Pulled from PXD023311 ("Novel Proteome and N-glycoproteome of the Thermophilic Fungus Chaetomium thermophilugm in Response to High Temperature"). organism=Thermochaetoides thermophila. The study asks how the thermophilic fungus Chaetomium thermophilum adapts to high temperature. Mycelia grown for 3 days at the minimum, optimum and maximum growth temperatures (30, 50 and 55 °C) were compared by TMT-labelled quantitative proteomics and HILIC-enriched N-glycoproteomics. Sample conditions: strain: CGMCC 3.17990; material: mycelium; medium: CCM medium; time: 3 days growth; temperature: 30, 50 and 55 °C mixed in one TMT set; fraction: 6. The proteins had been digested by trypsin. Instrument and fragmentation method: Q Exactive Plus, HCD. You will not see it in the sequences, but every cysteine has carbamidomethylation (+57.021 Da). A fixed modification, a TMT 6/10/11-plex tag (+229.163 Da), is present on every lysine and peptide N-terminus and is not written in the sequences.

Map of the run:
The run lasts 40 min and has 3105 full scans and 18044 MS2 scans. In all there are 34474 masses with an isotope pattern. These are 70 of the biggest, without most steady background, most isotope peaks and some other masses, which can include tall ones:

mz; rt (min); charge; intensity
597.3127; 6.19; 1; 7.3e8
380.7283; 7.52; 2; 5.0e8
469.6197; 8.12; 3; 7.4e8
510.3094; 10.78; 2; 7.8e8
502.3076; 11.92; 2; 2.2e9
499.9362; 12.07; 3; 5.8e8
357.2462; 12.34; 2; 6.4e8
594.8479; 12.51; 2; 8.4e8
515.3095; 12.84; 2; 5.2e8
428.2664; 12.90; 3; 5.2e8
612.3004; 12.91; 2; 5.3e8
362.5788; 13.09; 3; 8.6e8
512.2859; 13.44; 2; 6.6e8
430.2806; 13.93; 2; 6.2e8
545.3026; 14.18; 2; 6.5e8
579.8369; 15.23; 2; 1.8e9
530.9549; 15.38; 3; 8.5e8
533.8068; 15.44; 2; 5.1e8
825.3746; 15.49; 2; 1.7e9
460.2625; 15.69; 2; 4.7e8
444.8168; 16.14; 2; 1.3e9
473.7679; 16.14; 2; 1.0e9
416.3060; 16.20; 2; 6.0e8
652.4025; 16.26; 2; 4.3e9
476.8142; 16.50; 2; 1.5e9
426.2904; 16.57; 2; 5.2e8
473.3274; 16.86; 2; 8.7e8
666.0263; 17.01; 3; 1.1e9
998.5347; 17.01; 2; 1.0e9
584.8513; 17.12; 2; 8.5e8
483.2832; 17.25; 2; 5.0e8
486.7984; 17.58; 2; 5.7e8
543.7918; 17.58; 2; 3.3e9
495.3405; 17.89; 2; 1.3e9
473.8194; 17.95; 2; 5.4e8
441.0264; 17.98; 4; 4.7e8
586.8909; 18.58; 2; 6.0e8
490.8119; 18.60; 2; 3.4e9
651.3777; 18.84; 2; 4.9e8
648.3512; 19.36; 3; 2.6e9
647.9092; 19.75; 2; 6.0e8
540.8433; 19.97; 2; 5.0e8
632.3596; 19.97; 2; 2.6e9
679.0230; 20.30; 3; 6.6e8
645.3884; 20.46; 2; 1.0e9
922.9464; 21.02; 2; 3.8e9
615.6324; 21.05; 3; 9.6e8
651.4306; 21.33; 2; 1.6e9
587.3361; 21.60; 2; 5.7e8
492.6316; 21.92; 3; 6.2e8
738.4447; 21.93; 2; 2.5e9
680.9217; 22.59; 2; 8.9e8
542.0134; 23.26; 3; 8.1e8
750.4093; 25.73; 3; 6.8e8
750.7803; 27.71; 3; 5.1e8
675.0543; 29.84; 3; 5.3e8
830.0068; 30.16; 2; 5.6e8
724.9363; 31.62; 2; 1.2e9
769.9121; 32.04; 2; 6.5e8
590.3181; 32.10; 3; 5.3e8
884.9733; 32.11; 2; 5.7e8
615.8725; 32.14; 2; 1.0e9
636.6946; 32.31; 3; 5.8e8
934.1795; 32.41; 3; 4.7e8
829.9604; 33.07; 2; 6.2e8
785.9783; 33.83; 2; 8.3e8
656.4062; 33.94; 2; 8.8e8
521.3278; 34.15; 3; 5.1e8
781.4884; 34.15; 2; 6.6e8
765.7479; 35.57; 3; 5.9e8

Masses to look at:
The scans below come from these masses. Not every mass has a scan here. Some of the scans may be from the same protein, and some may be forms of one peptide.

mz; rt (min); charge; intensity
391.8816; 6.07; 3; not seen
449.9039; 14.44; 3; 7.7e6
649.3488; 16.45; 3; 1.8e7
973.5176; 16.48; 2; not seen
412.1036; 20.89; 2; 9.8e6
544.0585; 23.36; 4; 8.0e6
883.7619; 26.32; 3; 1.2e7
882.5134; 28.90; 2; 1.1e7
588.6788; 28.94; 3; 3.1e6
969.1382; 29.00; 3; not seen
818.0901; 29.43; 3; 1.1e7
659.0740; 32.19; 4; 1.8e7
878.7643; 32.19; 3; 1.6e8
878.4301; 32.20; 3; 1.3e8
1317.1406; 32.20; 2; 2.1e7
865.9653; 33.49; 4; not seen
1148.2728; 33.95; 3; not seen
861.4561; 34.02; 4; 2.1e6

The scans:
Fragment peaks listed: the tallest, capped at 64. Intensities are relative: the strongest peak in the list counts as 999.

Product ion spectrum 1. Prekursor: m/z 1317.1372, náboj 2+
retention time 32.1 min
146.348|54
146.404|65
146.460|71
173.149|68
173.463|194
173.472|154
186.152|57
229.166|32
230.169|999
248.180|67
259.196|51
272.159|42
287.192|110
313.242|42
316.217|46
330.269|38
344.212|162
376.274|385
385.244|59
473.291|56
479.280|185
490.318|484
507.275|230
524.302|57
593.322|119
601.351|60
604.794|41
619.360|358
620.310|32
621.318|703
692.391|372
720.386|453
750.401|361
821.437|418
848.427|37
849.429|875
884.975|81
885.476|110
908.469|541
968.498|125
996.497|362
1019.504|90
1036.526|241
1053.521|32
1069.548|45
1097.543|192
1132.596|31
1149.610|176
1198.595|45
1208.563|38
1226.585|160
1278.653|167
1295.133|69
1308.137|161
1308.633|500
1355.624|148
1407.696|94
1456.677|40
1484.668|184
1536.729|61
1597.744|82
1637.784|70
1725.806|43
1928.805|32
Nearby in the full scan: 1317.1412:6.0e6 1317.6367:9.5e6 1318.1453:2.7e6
Peak labels: y1 376.274, y2 490.318, y3 619.360, y4 750.401, y5 821.437, y6 908.469, y7 1036.526, y8 1149.610, y9 1278.653, y10 1407.696, y11 1536.729, y12 1637.784, b1 287.192, b2 344.212, b3 507.275, b4 621.318, b5 720.386, b6 849.429, b7 996.497, b8 1097.543, b9 1226.585, b10 1355.624, b11 1484.668, b12 1597.744, b13 1725.806, y2-NH3 473.291, y3-H2O 601.351, y7-NH3 1019.504, a1 259.196, a2 316.217, a3 479.280, a4 593.322, a5 692.391, a7 968.498, a8 1069.548, a9 1198.595, a11 1456.677, prec-H2O++ 1308.137, prec-NH3++ 1308.633, intact tag 230.169
Candidate: GGYNVEFTEEELQSAMENK
Conf.: near certain

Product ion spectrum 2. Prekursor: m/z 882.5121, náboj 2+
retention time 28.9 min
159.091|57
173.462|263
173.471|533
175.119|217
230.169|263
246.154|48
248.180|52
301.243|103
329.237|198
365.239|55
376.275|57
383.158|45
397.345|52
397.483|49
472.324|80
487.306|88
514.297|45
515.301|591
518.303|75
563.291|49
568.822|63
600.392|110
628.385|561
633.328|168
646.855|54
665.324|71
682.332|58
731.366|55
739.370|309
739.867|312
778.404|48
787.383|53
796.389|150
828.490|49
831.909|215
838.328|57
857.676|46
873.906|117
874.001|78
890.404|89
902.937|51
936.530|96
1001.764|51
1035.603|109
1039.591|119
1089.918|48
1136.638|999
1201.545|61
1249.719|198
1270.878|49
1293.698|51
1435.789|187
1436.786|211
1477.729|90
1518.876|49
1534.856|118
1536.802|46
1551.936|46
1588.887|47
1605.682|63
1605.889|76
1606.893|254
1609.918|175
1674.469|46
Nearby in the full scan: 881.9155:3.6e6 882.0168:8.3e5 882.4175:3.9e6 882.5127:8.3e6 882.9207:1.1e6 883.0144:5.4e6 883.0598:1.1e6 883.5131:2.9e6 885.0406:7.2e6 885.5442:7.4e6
Peak labels: y1 175.119, y2 246.154, y4 472.324, y7 828.490, y9 1039.591, y10 1136.638, y10++ 568.822, y11 1249.719, y13 1435.789, b1 329.237, b3 515.301, b4 628.385, b7 936.530, b8 1035.603, b12 1518.876, a1 301.243, a3 487.306, a4 600.392, prec-NH3++ 874.001, int PPNVQE 665.324, intact tag 230.169, y13 iso1 1436.786
Candidate: VGELPPNVQEIIAR
Conf.: near certain

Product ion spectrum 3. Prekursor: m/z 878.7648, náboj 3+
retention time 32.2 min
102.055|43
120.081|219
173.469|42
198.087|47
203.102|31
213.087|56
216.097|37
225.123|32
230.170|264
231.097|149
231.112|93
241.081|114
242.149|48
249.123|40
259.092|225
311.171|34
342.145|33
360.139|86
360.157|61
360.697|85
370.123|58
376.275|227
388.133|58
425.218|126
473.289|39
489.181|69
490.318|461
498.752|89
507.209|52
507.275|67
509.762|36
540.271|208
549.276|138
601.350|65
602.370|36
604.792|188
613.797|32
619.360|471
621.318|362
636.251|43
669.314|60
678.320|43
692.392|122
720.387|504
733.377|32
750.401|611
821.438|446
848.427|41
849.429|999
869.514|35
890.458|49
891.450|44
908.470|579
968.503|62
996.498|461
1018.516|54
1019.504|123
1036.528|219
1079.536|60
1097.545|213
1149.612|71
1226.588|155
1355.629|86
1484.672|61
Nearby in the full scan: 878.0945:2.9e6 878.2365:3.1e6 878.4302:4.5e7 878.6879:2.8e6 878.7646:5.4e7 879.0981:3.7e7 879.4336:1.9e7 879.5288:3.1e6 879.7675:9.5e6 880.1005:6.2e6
Peak labels: y1 376.275, y2 490.318, y3 619.360, y4 750.401, y5 821.438, y6 908.470, y7 1036.528, y8 1149.612, b3 507.275, b4 621.318, b5 720.387, b6 849.429, b7 996.498, b8 1097.545, b9 1226.588, b10 1355.629, b11 1484.672, y2-NH3 473.289, y3-H2O 601.350, y4-NH3 733.377, y6-H2O 890.458, y6-NH3 891.450, y7-H2O 1018.516, y7-NH3 1019.504, y7-H2O++ 509.762, b8-H2O 1079.536, a5 692.392, a7 968.503, int QS-H2O 198.087, int TE-CO 203.102, int TE-H2O 213.087, int QS 216.097, int TE 231.097, int FT-H2O 231.112, int EE-H2O 241.081, int LQ 242.149, int FT 249.123, int EE 259.092, int TEE 360.139, int EEE-H2O 370.123, int EEE 388.133, int TEEE 489.181, int EFTE 507.209, imm(E) 102.055, imm(F) 120.081, intact tag 230.170
Candidate: GGYNVEFTEEELQSAMENK selected as M+1
Conf.: near certain

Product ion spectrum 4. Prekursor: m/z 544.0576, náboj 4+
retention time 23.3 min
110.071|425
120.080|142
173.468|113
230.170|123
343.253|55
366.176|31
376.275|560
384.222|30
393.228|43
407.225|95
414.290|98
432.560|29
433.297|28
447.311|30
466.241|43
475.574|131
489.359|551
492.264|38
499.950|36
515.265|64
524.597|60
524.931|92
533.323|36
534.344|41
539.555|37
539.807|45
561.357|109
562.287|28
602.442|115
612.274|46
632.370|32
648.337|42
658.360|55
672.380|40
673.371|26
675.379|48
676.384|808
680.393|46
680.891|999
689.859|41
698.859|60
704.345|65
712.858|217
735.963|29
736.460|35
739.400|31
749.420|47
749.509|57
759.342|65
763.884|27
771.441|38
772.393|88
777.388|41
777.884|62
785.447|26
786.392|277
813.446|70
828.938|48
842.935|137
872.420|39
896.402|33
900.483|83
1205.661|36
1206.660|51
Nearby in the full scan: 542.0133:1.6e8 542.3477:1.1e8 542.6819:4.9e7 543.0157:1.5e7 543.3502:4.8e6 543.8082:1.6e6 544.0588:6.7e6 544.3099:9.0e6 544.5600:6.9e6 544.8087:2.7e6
Peak labels: y1 376.275, y2 489.359, y3 602.442, y4 749.509, y8++ 632.370, y9++ 680.891, y10++ 749.420, y10+++ 499.950, b1 343.253, b2 414.290, b3 561.357, b4 676.384, b5 813.446, b5++ 407.225, b9++ 648.337, b9+++ 432.560, b10++ 712.858, b10+++ 475.574, b11++ 786.392, b11+++ 524.597, b12++ 842.935, b12+++ 562.287, y9-NH3++ 672.380, b10-NH3++ 704.345, b11-H2O++ 777.388, b11-NH3++ 777.884, a5 785.447, prec-H2O++++ 539.555, prec-NH3++++ 539.807, int PNRDE 612.274, int PNRDEF 759.342, imm(H) 110.071, imm(F) 120.080, intact tag 230.170, b11+++ iso1 524.931
Candidate: IAFDHPNRDEFLIK
Conf.: near certain

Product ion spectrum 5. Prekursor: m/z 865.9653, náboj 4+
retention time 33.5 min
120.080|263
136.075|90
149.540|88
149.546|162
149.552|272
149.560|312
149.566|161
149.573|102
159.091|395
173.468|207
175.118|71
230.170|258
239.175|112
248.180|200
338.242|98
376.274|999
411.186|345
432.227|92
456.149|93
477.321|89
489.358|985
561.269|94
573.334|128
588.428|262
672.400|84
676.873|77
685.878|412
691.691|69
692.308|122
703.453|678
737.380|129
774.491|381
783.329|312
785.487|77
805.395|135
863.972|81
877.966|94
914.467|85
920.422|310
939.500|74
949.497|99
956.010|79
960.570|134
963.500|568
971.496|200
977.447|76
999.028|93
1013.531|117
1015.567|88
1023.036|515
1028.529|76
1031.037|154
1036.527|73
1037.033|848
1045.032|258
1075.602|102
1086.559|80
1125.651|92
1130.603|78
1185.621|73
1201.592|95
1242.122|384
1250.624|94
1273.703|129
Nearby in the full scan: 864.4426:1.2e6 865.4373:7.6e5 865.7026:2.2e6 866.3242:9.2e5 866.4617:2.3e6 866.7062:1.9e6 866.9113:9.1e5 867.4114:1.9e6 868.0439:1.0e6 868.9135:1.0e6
Peak labels: y1 376.274, y2 489.358, y3 588.428, y4 703.453, y5 774.491, y6 960.570, y7 1075.602, y9 1273.703, y10++ 685.878, b2 432.227, b3 561.269, b15++ 914.467, b16++ 971.496, b17++ 1045.032, y10-H2O++ 676.873, b9-H2O 1201.592, int PPTD 411.186, imm(F) 120.080, imm(W) 159.091, intact tag 230.170
Candidate: SDEM(+15.99)IN(+0.98)GIINRPALGNFPPTDWADVLK selected as M+2
Conf.: likely
Could also be: SDEM(+15.99)INGIIN(+0.98)RPALGNFPPTDWADVLK selected as M+2 (long shot)

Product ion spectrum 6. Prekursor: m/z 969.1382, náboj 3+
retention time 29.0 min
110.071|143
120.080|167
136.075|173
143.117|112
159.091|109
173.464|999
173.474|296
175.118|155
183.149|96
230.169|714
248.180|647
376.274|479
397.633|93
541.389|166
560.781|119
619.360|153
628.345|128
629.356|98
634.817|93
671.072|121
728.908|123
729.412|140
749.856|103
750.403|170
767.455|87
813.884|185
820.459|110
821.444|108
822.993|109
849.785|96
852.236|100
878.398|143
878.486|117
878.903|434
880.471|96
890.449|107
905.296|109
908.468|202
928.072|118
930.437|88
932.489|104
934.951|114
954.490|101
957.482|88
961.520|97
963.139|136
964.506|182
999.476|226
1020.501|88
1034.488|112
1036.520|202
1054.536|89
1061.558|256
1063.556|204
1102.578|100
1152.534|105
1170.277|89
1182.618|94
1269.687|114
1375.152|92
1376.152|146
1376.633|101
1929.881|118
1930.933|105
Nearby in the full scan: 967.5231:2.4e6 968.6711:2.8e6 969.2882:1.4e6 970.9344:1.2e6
Peak labels: y1 376.274, y3 619.360, y4 750.403, y5 821.444, y6 908.468, y7 1036.520, b8++ 560.781, b12++ 813.884, b13++ 878.398, b14++ 934.951, y6-H2O 890.449, prec-NH3+++ 963.139, imm(F) 120.080, imm(Y) 136.075, intact tag 230.169, b13++ iso1 878.903
Candidate: DRGGYNVEFTEEELQSAMENK selected as M+1
Conf.: very likely

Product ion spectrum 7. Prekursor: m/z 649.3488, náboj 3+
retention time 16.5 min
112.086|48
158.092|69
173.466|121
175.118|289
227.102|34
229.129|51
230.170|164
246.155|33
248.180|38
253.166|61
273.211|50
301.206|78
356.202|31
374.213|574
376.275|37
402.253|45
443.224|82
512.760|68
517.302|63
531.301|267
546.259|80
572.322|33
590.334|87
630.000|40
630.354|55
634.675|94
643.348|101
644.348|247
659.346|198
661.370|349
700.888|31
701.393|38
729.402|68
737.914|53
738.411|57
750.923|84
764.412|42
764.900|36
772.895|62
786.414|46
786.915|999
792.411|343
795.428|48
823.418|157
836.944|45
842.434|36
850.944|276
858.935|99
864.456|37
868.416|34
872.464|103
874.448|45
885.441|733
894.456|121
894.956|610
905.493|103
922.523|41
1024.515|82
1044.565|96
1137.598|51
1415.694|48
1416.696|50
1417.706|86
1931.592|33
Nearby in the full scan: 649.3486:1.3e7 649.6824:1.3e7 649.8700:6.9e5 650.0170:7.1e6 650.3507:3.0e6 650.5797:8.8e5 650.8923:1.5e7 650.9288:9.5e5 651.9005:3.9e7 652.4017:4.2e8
Peak labels: y1 175.118, y2 246.155, y3 374.213, y5 546.259, y6 659.346, y8 885.441, y8++ 443.224, y14++ 772.895, y15++ 823.418, b1 301.206, b2 402.253, b4 590.334, b5 661.370, b6 792.411, b7 905.493, b8++ 531.301, b10++ 644.348, b11++ 700.888, b12++ 729.402, b13++ 786.915, b14++ 850.944, y1-NH3 158.092, y2-NH3 229.129, y3-H2O 356.202, y8-NH3 868.416, y9-NH3 1024.515, y9-NH3++ 512.760, y10-NH3 1137.598, b4-H2O 572.322, b8-NH3 1044.565, b14-NH3++ 842.434, a1 273.211, a6 764.412, int PE 227.102, imm(R-NH3) 112.086, intact tag 230.170, b11++ iso1 701.393
Candidate: ATTSAMLRPELGDQAR
Conf.: near certain

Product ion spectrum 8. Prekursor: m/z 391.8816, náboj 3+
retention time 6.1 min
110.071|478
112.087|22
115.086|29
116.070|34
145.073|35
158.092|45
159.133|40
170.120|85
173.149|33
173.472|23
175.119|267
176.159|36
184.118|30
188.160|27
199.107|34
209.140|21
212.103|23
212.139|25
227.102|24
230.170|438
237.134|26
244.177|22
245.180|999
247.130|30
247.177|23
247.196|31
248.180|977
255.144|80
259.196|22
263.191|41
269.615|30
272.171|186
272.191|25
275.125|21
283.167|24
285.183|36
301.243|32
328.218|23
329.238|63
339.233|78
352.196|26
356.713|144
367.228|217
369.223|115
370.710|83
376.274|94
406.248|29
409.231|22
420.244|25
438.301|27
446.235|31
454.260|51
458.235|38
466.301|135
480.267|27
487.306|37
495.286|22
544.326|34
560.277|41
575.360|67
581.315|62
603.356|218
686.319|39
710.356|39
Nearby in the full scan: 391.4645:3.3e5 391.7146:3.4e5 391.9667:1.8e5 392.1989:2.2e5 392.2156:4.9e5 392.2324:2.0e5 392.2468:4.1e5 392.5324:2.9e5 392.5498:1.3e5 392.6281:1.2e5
Peak labels: y1 175.119, y2 272.171, y3 409.231, y4 480.267, y5 581.315, y6 710.356, b1 367.228, b1++ 184.118, y1-NH3 158.092, y2-NH3 255.144, a1 339.233, imm(H) 110.071, imm(R-NH3) 112.087, intact tag 230.170
Candidate: HPETAHPR
Conf.: very likely

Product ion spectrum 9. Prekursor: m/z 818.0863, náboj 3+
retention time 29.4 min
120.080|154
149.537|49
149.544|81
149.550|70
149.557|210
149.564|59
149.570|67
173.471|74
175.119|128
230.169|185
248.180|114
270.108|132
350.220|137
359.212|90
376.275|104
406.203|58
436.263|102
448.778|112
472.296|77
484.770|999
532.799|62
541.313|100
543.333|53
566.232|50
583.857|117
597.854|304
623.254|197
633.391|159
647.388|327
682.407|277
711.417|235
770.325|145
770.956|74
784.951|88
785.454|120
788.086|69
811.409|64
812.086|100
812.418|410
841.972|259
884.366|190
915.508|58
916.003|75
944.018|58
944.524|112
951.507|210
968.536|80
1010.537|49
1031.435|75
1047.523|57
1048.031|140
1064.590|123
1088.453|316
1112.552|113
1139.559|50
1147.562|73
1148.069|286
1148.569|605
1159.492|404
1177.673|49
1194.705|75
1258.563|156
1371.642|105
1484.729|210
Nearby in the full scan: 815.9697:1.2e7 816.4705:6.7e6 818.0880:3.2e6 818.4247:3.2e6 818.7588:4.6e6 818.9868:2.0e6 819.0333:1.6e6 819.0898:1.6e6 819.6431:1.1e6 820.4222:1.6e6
Peak labels: y1 175.119, y4 406.203, y5 566.232, y6 623.254, y7 770.325, y8 884.366, y9 1031.435, y10 1088.453, y11 1159.492, y12 1258.563, y13 1371.642, y14 1484.729, y20++ 1047.523, b1 359.212, b2 472.296, b3 543.333, b4++ 350.220, b7 968.536, b7++ 484.770, b8++ 541.313, b9 1194.705, b9++ 597.854, b10++ 647.388, b12++ 711.417, b13++ 784.951, b14++ 841.972, b15++ 915.508, b16++ 944.018, b4-NH3 682.407, b7-NH3 951.507, b8-NH3 1064.590, b8-NH3++ 532.799, b9-NH3 1177.673, prec-H2O+++ 812.086, prec-NH3+++ 812.418, int PGD 270.108, imm(F) 120.080, intact tag 230.169, b13++ iso1 785.454, b15++ iso1 916.003, b16++ iso1 944.524, y20++ iso1 1048.031
Candidate: EIARPGDILVAGFNFGCGSSR
Conf.: near certain

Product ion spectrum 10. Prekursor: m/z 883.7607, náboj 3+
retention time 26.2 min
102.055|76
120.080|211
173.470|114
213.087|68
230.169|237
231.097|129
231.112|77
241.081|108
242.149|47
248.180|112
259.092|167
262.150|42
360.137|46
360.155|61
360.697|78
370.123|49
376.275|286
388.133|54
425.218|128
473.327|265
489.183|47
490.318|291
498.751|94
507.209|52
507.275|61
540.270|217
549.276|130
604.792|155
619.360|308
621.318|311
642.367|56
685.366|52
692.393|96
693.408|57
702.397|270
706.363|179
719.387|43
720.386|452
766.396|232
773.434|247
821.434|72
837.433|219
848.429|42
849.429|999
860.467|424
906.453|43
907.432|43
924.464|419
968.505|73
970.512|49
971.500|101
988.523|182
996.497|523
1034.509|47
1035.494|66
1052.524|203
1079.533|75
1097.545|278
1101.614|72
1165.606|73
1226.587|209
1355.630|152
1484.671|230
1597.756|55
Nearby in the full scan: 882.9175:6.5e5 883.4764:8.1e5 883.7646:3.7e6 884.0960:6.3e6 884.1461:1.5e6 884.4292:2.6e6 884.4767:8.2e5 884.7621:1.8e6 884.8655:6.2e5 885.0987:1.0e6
Relative to scan 1, the neutral mass is about 16.00 Da heavier. Shared peaks include scan 1's b8, b9, b10, b11, b12, y1, y2 and y3. Moved by the same mass: that scan's y4 to 766.396, y5 to 837.433, y6 to 924.464, y7 to 1052.524, y8 to 1165.606.
Peak labels: y1 376.275, y2 490.318, y3 619.360, y4 766.396, y5 837.433, y6 924.464, y7 1052.524, y8 1165.606, b3 507.275, b4 621.318, b5 720.386, b6 849.429, b7 996.497, b8 1097.545, b9 1226.587, b10 1355.630, b11 1484.671, b12 1597.756, y4-CH4SO 702.397, y5-CH4SO 773.434, y6-CH4SO 860.467, y6-H2O 906.453, y6-NH3 907.432, y7-CH4SO 988.523, y7-H2O 1034.509, y7-NH3 1035.494, y8-CH4SO 1101.614, b8-H2O 1079.533, a5 692.393, a6 821.434, a7 968.505, int TE-H2O 213.087, int TE 231.097, int EE-H2O 241.081, int LQ 242.149, int EE 259.092, int TEE 360.137, int EEE-H2O 370.123, int EEE 388.133, int TEEE 489.183, int EFTE 507.209, imm(E) 102.055, imm(F) 120.080, intact tag 230.169
Candidate: GGYNVEFTEEELQSAM(+15.99)ENK
Conf.: near certain

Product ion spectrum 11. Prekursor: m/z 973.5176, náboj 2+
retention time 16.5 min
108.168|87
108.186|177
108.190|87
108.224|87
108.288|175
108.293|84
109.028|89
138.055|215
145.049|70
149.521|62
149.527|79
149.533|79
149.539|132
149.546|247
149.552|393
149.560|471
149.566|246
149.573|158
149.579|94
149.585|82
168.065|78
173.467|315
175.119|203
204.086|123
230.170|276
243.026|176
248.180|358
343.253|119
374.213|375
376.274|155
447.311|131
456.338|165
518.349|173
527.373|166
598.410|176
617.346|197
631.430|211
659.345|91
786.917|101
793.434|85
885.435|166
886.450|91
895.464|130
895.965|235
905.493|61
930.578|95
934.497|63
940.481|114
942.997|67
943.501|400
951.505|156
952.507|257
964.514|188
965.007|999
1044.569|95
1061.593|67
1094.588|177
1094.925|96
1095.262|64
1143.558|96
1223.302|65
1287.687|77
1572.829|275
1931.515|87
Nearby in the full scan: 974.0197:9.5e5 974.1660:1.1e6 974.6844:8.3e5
The same neutral mass as scan 7, in a different charge state and at about the same time. Recurring here: that scan's b7, b13++, y1, y3, y6 and y8.
Peak labels: y1 175.119, y3 374.213, y6 659.345, y8 885.435, b7 905.493, b8 1061.593, b10 1287.687, b13 1572.829, b13++ 786.917, b8-NH3 1044.569, prec-H2O++ 964.514, prec-NH3++ 965.007, intact tag 230.170
Candidate: ATTSAMLRPELGDQAR
Conf.: very likely

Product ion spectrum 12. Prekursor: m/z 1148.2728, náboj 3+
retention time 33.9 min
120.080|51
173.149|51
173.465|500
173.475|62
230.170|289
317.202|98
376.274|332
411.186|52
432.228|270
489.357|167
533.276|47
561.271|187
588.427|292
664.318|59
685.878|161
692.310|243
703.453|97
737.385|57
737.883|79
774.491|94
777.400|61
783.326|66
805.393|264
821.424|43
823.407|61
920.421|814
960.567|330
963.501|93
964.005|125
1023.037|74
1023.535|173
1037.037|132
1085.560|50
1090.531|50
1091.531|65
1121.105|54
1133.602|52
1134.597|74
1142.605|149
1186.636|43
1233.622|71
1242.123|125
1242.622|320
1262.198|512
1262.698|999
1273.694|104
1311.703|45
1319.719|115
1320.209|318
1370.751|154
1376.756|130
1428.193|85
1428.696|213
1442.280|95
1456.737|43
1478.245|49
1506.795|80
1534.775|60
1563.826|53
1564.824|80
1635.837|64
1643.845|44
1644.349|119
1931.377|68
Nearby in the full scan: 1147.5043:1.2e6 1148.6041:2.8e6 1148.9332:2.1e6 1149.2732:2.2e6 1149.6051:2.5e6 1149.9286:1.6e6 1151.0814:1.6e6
Peak labels: y1 376.274, y2 489.357, y3 588.427, y4 703.453, y5 774.491, y6 960.567, y9 1273.694, y10 1370.751, y10++ 685.878, y21++ 1262.198, y22++ 1319.719, b1 317.202, b2 432.228, b3 561.271, b4 692.310, b5 805.393, b6 920.421, b8 1090.531, b11++ 737.385, b13++ 821.424, b16++ 963.501, b17++ 1037.037, b18++ 1085.560, b21++ 1242.123, b24++ 1428.193, b11-NH3 1456.737, b12-NH3++ 777.400, b21-NH3++ 1233.622, a3 533.276, a4 664.318, prec-NH3+++ 1142.605, int PPTD 411.186, imm(F) 120.080, intact tag 230.170, b11++ iso1 737.883, b16++ iso1 964.005, b8 iso1 1091.531, b21++ iso1 1242.622, y21++ iso1 1262.698, b24++ iso1 1428.696
Candidate: SDEMIN(+0.98)GIINRPALGNFPPTDWADVLK
Conf.: near certain

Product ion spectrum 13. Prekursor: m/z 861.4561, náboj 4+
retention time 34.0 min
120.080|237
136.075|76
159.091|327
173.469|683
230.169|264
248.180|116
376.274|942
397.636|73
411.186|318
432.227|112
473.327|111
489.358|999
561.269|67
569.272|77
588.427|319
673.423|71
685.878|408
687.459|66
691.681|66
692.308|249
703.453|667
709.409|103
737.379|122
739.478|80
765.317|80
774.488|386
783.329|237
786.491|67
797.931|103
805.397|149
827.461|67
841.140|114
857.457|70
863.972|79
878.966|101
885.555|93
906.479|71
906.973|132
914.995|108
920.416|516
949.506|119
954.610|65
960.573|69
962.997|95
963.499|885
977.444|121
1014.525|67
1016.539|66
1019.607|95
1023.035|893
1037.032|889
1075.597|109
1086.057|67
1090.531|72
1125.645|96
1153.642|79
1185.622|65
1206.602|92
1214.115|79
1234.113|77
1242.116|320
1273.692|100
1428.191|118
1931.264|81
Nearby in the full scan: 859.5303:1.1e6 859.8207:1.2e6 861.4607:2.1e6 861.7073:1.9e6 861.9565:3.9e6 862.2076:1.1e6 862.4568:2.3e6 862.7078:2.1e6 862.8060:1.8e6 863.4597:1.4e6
Same neutral mass as scan 12, at another charge and at about the same time. Shared peaks include scan 12's y1, y2, y3, y4, y5, y6, y9 and y10++.
Peak labels: y1 376.274, y2 489.358, y3 588.427, y4 703.453, y5 774.488, y6 960.573, y7 1075.597, y9 1273.692, y10++ 685.878, b2 432.227, b3 561.269, b4 692.308, b5 805.397, b6 920.416, b7 977.444, b8 1090.531, b11++ 737.379, b15++ 906.479, b16++ 963.499, b17++ 1037.032, b21++ 1242.116, b24++ 1428.191, int PPTD 411.186, imm(F) 120.080, imm(W) 159.091, intact tag 230.169, b15++ iso1 906.973
Candidate: SDEMIN(+0.98)GIINRPALGNFPPTDWADVLK
Conf.: near certain

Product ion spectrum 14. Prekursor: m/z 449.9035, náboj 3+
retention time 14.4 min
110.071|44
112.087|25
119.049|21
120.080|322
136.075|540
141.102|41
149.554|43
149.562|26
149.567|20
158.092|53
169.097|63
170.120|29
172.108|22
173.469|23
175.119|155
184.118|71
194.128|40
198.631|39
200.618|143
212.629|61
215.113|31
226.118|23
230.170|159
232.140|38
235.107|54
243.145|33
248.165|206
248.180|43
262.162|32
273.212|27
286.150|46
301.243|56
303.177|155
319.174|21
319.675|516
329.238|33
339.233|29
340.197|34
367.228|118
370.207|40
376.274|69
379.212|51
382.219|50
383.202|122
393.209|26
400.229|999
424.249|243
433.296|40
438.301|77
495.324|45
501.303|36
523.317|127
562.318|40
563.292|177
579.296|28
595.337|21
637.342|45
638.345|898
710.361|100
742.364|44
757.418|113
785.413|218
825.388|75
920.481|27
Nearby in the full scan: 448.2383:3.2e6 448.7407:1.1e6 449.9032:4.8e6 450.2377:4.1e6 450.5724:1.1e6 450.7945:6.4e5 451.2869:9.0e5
Peak labels: y1 175.119, y2 232.140, y3 303.177, y4 400.229, y4++ 200.618, y5 563.292, y6 710.361, y7 825.388, b1 367.228, b1++ 184.118, b2 424.249, b2++ 212.629, b3 523.317, b3++ 262.162, b4 638.345, b4++ 319.675, b5 785.413, b5++ 393.209, y1-NH3 158.092, y2-NH3 215.113, y3-NH3 286.150, y4-H2O 382.219, y4-NH3 383.202, a1 339.233, a3 495.324, a5 757.418, int PA-CO 141.102, int PA 169.097, int PAG 226.118, imm(H) 110.071, imm(R-NH3) 112.087, imm(F) 120.080, imm(Y) 136.075, intact tag 230.170
Candidate: HGVDFYPAGR
Conf.: near certain

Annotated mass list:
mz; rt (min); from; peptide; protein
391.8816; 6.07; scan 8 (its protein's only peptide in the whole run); HPETAHPR; DNA mismatch repair protein HSM3 N-terminal domain-containing protein (G0S4X4) (rests on one peptide)
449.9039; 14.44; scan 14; HGVDFYPAGR; Homoaconitase, mitochondrial (G0SHD0)
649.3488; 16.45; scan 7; ATTSAMLRPELGDQAR; Homoaconitase, mitochondrial (G0SHD0)
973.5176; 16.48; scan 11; ATTSAMLRPELGDQAR; Homoaconitase, mitochondrial (G0SHD0)
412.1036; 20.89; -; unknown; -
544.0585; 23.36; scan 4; IAFDHPNRDEFLIK; 4-aminobutyrate aminotransferase (G0S677)
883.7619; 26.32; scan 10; GGYNVEFTEEELQSAM(+15.99)ENK; 4-aminobutyrate aminotransferase (G0S677)
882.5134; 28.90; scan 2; VGELPPNVQEIIAR; Homoaconitase, mitochondrial (G0SHD0)
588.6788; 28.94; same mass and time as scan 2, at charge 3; VGELPPNVQEIIAR; Homoaconitase, mitochondrial (G0SHD0)
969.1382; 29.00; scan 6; DRGGYNVEFTEEELQSAMENK selected as M+1; 4-aminobutyrate aminotransferase (G0S677)
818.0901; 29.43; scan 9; EIARPGDILVAGFNFGCGSSR; Homoaconitase, mitochondrial (G0SHD0)
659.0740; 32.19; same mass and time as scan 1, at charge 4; GGYNVEFTEEELQSAMENK; 4-aminobutyrate aminotransferase (G0S677)
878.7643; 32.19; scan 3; GGYNVEFTEEELQSAMENK selected as M+1; 4-aminobutyrate aminotransferase (G0S677)
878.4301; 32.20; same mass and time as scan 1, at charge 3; GGYNVEFTEEELQSAMENK; 4-aminobutyrate aminotransferase (G0S677)
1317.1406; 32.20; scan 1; GGYNVEFTEEELQSAMENK; 4-aminobutyrate aminotransferase (G0S677)
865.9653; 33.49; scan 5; SDEM(+15.99)IN(+0.98)GIINRPALGNFPPTDWADVLK selected as M+2 (uncertain); 4-aminobutyrate aminotransferase (G0S677)
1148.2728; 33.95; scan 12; SDEMIN(+0.98)GIINRPALGNFPPTDWADVLK; 4-aminobutyrate aminotransferase (G0S677)
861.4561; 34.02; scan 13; SDEMIN(+0.98)GIINRPALGNFPPTDWADVLK; 4-aminobutyrate aminotransferase (G0S677)

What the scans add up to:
- Scans 1, 3, 4, 5, 6, 10, 12 and 13: 4 peptides of 4-aminobutyrate aminotransferase (CTHT_0025770, G0S677, Chaetomium thermophilum). These scans cover residues 126-152, 191-211 and 450-463 of its 506 residues.
- Scans 2, 7, 9, 11 and 14: 4 peptides of Homoaconitase, mitochondrial (CTHT_0069590, G0SHD0, Chaetomium thermophilum). These scans cover residues 170-179, 323-338, 654-674 and 765-778 of its 791 residues.